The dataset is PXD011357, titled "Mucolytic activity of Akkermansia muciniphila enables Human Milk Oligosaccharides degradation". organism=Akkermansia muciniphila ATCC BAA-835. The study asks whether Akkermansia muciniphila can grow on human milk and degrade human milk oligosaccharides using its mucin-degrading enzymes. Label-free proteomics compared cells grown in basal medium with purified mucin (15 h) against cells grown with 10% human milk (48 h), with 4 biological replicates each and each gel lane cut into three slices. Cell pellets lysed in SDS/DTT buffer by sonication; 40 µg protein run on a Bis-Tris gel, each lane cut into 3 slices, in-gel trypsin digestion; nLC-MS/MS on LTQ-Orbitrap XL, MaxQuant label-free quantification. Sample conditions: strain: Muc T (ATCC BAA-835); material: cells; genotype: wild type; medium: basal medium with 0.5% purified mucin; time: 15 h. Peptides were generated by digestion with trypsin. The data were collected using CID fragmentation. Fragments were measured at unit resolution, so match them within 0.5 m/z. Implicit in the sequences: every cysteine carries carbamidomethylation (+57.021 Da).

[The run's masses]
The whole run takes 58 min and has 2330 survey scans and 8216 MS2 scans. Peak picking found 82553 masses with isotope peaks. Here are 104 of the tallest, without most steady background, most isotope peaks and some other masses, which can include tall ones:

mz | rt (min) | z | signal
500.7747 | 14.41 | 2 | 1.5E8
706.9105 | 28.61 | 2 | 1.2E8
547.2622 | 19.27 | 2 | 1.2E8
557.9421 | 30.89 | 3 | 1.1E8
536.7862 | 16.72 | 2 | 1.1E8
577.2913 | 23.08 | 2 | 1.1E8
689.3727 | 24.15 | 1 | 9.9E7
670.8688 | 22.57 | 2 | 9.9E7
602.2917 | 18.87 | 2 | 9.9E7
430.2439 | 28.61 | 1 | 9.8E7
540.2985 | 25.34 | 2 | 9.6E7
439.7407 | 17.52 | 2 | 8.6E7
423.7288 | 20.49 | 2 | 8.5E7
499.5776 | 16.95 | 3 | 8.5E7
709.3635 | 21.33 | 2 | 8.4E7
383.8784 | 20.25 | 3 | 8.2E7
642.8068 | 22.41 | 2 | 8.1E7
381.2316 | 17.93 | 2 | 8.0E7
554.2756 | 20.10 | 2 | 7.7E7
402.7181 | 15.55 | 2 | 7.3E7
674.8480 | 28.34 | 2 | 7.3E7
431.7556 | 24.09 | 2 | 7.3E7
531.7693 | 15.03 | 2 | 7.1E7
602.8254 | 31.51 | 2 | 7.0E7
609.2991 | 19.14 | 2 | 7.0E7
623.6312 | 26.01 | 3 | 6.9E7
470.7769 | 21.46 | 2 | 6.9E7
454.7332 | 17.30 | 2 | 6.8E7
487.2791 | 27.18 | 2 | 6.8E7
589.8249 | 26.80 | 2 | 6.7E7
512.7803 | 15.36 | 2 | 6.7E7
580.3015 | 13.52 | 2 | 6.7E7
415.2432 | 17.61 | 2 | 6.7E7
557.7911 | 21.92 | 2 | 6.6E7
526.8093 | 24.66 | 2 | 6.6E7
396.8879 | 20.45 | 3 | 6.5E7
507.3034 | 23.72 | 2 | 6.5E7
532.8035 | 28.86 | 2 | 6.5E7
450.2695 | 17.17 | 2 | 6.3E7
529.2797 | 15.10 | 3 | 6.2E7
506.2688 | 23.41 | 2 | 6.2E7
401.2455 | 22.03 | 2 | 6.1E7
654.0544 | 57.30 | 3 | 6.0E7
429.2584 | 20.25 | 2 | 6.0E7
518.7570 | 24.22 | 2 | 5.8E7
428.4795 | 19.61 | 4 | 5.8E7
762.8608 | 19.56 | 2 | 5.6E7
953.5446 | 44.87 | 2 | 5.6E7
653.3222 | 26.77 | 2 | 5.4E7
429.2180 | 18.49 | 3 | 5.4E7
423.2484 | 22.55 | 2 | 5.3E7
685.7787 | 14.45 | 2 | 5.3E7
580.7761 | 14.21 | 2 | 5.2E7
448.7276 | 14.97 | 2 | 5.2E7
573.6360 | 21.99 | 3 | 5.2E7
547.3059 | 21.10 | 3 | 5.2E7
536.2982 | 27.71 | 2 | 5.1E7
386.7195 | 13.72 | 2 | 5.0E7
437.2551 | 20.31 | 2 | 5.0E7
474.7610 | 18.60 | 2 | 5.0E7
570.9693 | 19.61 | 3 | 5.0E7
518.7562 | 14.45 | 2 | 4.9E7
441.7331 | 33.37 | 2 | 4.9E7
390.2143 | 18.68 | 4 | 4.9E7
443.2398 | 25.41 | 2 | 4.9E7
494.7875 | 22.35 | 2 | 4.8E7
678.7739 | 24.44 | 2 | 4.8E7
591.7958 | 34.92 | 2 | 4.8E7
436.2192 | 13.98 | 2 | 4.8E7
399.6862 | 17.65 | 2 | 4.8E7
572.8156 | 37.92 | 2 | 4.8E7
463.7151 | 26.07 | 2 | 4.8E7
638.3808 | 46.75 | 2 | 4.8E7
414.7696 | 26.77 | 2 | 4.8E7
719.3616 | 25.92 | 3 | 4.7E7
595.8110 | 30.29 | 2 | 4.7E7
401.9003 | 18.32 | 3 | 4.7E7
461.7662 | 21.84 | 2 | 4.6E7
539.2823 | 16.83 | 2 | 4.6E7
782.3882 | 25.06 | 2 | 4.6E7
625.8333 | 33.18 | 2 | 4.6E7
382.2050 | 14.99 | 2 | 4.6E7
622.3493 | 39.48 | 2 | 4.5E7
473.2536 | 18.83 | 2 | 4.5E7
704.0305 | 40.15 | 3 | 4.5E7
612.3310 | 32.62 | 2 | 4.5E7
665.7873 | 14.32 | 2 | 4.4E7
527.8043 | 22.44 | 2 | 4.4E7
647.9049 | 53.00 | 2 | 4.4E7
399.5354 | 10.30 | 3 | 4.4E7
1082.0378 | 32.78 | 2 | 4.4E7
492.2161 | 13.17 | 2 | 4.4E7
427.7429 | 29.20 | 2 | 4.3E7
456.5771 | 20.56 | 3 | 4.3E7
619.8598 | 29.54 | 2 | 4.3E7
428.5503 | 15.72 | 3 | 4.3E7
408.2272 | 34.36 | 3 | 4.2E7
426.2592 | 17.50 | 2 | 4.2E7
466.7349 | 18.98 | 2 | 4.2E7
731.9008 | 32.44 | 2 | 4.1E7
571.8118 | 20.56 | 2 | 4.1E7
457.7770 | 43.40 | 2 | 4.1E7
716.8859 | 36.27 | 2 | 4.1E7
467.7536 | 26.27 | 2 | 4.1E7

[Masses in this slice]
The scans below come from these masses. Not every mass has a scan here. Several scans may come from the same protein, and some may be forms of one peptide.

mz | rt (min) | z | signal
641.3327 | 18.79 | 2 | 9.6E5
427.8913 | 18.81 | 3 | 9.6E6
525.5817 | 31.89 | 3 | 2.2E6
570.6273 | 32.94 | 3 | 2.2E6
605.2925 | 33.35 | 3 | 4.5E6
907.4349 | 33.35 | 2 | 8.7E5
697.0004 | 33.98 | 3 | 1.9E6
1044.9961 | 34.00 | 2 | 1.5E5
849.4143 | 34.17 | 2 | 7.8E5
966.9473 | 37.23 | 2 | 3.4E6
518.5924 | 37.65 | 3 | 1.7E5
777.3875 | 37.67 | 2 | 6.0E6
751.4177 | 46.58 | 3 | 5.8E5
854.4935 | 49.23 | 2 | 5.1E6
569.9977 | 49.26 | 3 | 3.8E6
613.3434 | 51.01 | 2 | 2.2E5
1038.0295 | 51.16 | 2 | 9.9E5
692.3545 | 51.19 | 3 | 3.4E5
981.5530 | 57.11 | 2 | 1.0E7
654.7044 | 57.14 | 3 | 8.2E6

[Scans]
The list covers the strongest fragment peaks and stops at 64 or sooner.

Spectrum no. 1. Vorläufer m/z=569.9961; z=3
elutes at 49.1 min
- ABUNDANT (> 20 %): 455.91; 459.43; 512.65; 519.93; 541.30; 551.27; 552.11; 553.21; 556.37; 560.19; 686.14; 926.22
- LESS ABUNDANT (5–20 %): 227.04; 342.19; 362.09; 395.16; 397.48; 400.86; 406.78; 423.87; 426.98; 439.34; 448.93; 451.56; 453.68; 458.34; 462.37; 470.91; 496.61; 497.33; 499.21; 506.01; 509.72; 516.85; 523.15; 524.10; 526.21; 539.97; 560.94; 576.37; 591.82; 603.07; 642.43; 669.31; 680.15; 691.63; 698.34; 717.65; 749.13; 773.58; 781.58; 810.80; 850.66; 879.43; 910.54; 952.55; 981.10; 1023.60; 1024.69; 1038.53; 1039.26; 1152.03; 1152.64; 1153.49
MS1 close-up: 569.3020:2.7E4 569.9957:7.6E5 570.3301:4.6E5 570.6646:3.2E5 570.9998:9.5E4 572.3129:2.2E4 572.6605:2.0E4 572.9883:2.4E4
Explained peaks:
y9^2 506.01
b10^2 519.93
y5 556.37
y6 669.31
b7 698.34
b11 1152.64
b11 M+1 1153.49
Proposed sequence: ANQIGTLLDILPGQVR
Probability: 90%

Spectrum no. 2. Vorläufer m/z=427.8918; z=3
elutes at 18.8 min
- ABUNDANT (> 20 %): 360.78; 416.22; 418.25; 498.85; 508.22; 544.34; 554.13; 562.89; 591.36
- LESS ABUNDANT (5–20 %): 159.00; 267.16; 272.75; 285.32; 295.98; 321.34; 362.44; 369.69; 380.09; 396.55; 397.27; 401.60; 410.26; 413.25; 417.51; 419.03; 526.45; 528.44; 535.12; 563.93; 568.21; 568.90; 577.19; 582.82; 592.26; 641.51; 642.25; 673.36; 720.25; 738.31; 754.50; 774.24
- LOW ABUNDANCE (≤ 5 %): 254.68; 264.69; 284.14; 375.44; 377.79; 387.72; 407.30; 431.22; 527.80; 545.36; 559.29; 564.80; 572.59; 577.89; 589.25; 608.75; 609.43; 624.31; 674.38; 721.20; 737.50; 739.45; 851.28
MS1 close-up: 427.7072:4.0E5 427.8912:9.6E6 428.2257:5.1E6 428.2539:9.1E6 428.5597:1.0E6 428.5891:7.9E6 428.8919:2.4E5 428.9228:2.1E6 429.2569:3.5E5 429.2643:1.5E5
Explained peaks:
y2 284.14
b6-H2O^2 360.78
b6^2 369.69
b3 380.09
y6^2 387.72
y3-H2O 413.25
y3 431.22
b4 or y8^2 508.22
y4 544.34
y4 M+1 545.36
b9^2 568.21
y5 673.36
y5 M+1 674.38
b6 738.31
b6 M+1 739.45
Proposed sequence: HEIQTEIFHK
Probability: 99%

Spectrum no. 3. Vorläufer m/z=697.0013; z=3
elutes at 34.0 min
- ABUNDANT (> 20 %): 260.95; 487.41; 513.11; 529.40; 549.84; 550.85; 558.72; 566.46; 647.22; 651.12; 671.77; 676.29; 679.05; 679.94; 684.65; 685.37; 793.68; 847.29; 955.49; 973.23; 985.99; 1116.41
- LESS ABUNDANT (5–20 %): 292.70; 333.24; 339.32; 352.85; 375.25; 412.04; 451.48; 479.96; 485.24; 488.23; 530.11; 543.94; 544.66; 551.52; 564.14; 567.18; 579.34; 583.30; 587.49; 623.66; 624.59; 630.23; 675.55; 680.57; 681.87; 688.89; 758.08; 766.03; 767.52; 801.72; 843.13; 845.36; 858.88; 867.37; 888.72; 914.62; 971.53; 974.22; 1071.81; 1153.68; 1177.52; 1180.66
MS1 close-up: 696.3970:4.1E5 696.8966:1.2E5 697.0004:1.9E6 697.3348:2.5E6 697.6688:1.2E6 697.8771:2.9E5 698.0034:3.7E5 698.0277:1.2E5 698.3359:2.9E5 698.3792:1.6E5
Explained peaks:
y8^2 487.41
y9^2 543.94
b10-H2O^2 549.84
b10^2 558.72
y10^2 623.66
y11^2 680.57
b15^2 847.29
y8 973.23
y8 M+1 974.22
b10 1116.41
Proposed sequence: RTENGATLCIPTAFCSYK
Probability: 90%

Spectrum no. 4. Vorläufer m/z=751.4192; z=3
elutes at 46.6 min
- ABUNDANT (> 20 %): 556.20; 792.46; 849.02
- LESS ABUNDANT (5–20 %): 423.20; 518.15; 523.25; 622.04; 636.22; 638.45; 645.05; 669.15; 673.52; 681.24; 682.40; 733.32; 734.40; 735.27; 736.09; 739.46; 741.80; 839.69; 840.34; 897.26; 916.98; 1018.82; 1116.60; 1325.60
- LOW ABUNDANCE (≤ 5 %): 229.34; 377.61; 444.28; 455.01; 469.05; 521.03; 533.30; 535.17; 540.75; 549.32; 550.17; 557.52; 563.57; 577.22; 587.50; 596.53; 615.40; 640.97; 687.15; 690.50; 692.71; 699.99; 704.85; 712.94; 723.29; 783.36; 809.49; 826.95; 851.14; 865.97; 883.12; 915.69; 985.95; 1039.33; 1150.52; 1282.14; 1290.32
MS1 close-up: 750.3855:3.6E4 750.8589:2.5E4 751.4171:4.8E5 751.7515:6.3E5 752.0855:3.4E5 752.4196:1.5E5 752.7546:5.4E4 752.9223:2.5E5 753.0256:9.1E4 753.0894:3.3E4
Compared with scan 1, the neutral mass is about 544.27 Da heavier. Shared peaks include that scan's y5 and y6. Moved by the same mass, divided by the ion's charge: scan 1's b10^2 to 792.46 (b15^2 here).
Explained peaks:
y5 556.20
y17^3 or b12^2 622.04
y6 669.15
b15^2 792.46
b16^2 849.02
Proposed sequence: ATTDRANQIGTLLDILPGQVR
Probability: 90%

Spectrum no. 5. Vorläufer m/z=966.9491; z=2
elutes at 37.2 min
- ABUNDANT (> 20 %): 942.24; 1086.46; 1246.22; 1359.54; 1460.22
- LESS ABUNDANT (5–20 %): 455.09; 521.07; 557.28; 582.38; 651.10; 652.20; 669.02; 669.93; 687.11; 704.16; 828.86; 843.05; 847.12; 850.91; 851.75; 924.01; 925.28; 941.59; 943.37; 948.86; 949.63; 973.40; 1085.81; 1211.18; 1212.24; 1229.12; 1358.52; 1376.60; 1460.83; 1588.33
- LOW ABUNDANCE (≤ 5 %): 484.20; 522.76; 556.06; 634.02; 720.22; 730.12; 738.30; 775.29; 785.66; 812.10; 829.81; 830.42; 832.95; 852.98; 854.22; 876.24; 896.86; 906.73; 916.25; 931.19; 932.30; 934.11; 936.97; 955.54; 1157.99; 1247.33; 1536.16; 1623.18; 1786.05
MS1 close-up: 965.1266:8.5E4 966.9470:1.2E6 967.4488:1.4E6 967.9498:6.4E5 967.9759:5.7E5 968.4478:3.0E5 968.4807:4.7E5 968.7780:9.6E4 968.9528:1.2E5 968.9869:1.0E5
Explained peaks:
b5-H2O 455.09
b6-H2O 556.06
y4 557.28
b7-H2O 669.02
b7-H2O M+1 669.93
y5 704.16
y6 775.29
b8 847.12
y15^2 851.75
y7 876.24
y16^2 916.25
b9-H2O 942.24
y8 973.40
y9 1086.46
y10 1246.22
y10 M+1 1247.33
b13-H2O 1358.52
y11 1359.54
b13 1376.60
y12 1460.83
y14 1588.33
Proposed sequence: TENGATLCIPTAFCSYK
Probability: 99%

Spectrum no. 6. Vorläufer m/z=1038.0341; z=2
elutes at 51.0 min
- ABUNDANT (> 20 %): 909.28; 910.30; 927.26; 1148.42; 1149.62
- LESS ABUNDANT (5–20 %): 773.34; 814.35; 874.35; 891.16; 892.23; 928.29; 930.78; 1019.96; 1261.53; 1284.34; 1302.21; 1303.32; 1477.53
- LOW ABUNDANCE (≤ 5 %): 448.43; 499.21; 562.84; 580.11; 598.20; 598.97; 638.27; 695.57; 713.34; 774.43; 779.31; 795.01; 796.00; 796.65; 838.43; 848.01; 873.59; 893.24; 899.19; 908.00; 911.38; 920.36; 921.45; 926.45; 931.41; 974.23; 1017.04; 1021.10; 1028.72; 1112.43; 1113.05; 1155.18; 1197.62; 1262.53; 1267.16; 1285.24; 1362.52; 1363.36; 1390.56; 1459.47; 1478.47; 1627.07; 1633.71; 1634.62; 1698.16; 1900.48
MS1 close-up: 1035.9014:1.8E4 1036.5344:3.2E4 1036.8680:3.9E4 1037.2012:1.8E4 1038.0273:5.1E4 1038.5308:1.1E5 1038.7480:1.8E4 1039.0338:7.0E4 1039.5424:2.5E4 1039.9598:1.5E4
Explained peaks:
b5 499.21
b6-H2O 580.11
b6 598.20
b7 713.34
y7 773.34
y7 M+1 774.43
b8 814.35
y16^2 874.35
b9-H2O 909.28
b9-H2O M+1 910.30
y8 920.36
y8 M+1 921.45
b9 927.26
b9 M+1 928.29
y17^2 930.78
y10 1148.42
y11 1261.53
y11 M+1 1262.53
y12 1362.52
y12 M+1 1363.36
y13 1477.53
y13 M+1 1478.47
y15 1633.71
y15 M+1 1634.62
Proposed sequence: TINIGVDTLPMFPLDASDR
Probability: 99%

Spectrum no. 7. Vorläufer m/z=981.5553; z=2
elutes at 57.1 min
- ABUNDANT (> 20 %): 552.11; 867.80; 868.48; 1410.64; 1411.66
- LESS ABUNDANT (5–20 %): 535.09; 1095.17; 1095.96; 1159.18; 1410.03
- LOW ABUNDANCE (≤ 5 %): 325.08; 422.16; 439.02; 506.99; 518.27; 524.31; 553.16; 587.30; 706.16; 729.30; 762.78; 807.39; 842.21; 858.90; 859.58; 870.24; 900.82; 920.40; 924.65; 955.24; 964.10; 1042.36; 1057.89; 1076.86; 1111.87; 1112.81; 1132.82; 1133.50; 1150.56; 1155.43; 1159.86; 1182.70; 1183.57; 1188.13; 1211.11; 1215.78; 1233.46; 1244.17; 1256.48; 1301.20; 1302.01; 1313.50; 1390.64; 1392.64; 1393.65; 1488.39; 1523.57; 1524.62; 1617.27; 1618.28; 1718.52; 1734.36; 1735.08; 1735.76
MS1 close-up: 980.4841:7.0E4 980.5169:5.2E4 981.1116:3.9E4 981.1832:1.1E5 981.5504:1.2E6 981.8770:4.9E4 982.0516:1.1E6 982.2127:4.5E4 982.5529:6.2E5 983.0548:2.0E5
Explained peaks:
b3 325.08
b4 439.02
a5 524.31
b5-NH3 535.09
b5 552.11
b5 M+1 553.16
y7 729.30
y17-H2O^2 858.90
y17^2 867.80
b9 920.40
y18^2 924.65
y10 1042.36
y11 1155.43
b12 1233.46
y13 1313.50
y14-H2O 1392.64
y14 1410.64
y14 M+1 1411.66
y15 1523.57
y15 M+1 1524.62
Proposed sequence: NLPNIPGTIEALAALETPK
Probability: 99%

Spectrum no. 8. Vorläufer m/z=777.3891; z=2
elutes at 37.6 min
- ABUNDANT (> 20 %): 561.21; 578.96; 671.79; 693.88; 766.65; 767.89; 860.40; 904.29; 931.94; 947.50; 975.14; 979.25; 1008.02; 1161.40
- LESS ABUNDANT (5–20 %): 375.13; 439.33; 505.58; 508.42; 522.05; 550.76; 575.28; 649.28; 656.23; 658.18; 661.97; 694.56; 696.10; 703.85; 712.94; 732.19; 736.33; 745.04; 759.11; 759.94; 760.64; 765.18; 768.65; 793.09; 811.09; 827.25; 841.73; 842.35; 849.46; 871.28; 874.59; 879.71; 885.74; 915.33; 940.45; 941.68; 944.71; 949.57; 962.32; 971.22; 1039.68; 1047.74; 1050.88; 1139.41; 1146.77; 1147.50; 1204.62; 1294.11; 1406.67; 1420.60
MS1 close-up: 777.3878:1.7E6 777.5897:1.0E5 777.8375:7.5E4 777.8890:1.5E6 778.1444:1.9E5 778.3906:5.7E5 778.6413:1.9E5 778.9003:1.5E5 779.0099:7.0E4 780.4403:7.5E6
Explained peaks:
b4-H2O 375.13
b5-H2O 561.21
y5 575.28
b5 578.96
y6 661.97
b6 693.88
y8-H2O 842.35
y8 860.40
y9 975.14
b9 979.25
b11 1147.50
y10 1161.40
Proposed sequence: GYTAWDPTSPAFIK
Probability: 99%

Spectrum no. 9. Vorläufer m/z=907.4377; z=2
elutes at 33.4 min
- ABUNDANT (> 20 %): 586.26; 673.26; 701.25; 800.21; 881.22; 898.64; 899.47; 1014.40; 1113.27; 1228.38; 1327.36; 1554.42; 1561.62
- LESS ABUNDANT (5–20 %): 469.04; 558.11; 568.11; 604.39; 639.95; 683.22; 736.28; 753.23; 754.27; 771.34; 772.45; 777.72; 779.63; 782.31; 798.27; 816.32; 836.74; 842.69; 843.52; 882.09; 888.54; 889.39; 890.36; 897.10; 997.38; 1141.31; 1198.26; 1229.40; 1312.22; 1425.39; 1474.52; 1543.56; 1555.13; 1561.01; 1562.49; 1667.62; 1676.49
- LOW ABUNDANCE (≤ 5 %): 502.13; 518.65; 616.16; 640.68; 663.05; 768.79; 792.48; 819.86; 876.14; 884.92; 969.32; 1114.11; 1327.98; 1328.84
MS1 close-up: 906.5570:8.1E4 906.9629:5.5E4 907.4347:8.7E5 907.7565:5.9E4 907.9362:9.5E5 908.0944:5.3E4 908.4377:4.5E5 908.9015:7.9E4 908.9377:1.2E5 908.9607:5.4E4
Explained peaks:
b4-H2O 469.04
y4 502.13
a5 558.11
b5-H2O 568.11
b5 586.26
y5 616.16
y6 673.26
b6-H2O 683.22
b6 701.25
b7-H2O 782.31
b7 800.21
y8-H2O 881.22
y8-H2O M+1 882.09
b8-H2O 897.10
prec-H2O^2 898.64
y8 899.47
y9-NH3 997.38
y9 1014.40
y10 1113.27
y10 M+1 1114.11
b10 1141.31
b11 1198.26
y11 1228.38
y11 M+1 1229.40
b12 1312.22
y12 1327.36
b13 1425.39
y13 1474.52
y14-H2O 1543.56
b14 1554.42
y14 1561.62
y14 M+1 1562.49
b15 1667.62
y15 1676.49
Proposed sequence: HDSFVDVDPEGNLELK
Probability: 99%

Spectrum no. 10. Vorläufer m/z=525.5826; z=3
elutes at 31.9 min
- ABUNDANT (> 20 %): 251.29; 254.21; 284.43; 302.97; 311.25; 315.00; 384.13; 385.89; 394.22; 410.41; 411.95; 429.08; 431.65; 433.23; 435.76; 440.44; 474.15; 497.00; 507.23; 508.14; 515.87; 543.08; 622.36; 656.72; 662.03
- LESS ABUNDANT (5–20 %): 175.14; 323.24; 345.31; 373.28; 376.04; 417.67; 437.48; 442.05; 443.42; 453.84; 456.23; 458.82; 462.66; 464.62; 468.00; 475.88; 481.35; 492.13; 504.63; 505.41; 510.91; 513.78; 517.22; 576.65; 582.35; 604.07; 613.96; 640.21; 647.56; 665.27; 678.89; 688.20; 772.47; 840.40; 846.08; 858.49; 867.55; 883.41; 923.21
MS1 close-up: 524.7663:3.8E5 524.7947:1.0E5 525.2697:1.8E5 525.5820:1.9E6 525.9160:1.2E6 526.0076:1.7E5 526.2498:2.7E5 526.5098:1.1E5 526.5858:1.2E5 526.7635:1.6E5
Explained peaks: none made
Proposed sequence: unknown

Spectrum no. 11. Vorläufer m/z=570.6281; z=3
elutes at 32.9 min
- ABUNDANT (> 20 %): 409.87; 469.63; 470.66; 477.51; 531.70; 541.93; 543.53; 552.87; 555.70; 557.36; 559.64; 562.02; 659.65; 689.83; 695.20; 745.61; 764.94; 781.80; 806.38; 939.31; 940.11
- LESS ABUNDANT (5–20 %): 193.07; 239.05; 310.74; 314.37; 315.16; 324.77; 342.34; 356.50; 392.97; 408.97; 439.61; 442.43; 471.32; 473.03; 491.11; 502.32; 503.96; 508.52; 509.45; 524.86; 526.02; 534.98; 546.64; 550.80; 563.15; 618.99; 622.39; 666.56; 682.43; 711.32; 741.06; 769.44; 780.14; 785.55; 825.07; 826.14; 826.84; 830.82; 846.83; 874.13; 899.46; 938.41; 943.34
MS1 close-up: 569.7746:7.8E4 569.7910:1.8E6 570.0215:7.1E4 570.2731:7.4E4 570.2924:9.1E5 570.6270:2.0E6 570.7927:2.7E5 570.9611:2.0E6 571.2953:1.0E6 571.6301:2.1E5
Explained peaks:
a2 193.07
y7^2 409.87
y11^2 659.65
y12^2 695.20
y13^2 745.61
y14^2 826.84
Proposed sequence: GYTAWDPTSPAFIKR
Probability: 90%

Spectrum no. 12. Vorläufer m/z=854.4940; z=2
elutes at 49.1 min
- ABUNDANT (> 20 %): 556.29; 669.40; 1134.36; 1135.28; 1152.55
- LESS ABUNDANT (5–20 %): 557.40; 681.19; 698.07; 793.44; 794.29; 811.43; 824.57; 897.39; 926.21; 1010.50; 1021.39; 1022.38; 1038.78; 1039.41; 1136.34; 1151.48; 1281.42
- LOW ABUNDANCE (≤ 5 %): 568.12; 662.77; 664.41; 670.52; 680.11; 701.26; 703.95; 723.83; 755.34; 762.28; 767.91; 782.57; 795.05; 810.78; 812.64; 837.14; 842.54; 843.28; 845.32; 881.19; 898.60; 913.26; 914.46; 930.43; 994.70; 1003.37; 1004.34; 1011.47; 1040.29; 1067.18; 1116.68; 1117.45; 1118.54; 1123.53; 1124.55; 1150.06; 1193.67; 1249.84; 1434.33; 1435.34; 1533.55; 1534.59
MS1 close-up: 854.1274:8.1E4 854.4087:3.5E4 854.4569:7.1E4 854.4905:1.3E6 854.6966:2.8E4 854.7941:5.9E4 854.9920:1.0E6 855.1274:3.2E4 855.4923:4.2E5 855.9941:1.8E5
Same neutral mass as scan 1, in a different charge state and at about the same time. The peaks in common include scan 1's b11, y5 and y6.
Explained peaks:
y5 556.29
y5 M+1 557.40
y6 669.40
y6 M+1 670.52
b7-NH3 681.19
y7 782.57
b8-H2O 793.44
b8-NH3 794.29
b8 811.43
y8 897.39
b9 926.21
y9 1010.50
b10-H2O 1021.39
b10 1039.41
b10 M+1 1040.29
y10 1123.53
b11-H2O 1134.36
b11 1152.55
Proposed sequence: ANQIGTLLDILPGQVR
Probability: 99%

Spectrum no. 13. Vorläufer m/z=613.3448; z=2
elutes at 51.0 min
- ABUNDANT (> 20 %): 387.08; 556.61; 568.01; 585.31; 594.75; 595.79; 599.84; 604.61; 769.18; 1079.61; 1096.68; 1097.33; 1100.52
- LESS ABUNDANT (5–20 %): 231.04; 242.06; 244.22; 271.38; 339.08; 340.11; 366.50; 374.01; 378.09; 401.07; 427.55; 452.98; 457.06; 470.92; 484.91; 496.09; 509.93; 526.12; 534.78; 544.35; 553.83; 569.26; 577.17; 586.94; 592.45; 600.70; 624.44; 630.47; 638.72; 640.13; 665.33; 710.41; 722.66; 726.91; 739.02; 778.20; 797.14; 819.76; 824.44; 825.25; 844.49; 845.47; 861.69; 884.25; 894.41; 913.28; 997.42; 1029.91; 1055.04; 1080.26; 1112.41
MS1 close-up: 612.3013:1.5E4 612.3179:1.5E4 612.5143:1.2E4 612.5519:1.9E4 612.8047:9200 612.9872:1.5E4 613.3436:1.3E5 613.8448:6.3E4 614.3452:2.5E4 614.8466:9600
Explained peaks: none made
Proposed sequence: not identified

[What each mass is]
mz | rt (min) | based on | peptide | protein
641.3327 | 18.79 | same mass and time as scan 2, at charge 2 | HEIQTEIFHK | Glutamine synthetase catalytic region (B2URJ8)
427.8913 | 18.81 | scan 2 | HEIQTEIFHK | Glutamine synthetase catalytic region (B2URJ8)
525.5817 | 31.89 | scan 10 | unknown | -
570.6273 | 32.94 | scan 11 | GYTAWDPTSPAFIKR | Glutamine synthetase catalytic region (B2URJ8)
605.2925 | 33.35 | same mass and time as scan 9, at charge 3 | HDSFVDVDPEGNLELK | Glutamine synthetase catalytic region (B2URJ8)
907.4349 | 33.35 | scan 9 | HDSFVDVDPEGNLELK | Glutamine synthetase catalytic region (B2URJ8)
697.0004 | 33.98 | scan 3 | RTENGATLCIPTAFCSYK | Glutamine synthetase catalytic region (B2URJ8)
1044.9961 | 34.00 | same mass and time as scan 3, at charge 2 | RTENGATLCIPTAFCSYK | Glutamine synthetase catalytic region (B2URJ8)
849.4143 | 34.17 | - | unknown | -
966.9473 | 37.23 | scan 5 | TENGATLCIPTAFCSYK | Glutamine synthetase catalytic region (B2URJ8)
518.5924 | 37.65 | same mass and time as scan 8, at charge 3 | GYTAWDPTSPAFIK | Glutamine synthetase catalytic region (B2URJ8)
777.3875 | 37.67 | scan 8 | GYTAWDPTSPAFIK | Glutamine synthetase catalytic region (B2URJ8)
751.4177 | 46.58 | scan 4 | ATTDRANQIGTLLDILPGQVR | Glutamine synthetase catalytic region (B2URJ8)
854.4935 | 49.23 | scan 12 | ANQIGTLLDILPGQVR | Glutamine synthetase catalytic region (B2URJ8)
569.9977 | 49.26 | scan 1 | ANQIGTLLDILPGQVR | Glutamine synthetase catalytic region (B2URJ8)
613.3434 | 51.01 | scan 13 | unknown | -
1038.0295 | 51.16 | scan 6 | TINIGVDTLPMFPLDASDR | Glutamine synthetase catalytic region (B2URJ8)
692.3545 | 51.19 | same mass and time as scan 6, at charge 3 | TINIGVDTLPMFPLDASDR | Glutamine synthetase catalytic region (B2URJ8)
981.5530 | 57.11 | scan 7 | NLPNIPGTIEALAALETPK | Glutamine synthetase catalytic region (B2URJ8)
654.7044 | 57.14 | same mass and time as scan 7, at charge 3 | NLPNIPGTIEALAALETPK | Glutamine synthetase catalytic region (B2URJ8)

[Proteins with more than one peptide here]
- Scans 1, 2, 3, 4, 5, 6, 7, 8, 9, 11 and 12: 10 peptides of Glutamine synthetase catalytic region (Amuc_1258, B2URJ8). These scans cover residues 91-106, 135-166, 431-449, 542-560, 580-589 and 635-655 of its 703 residues.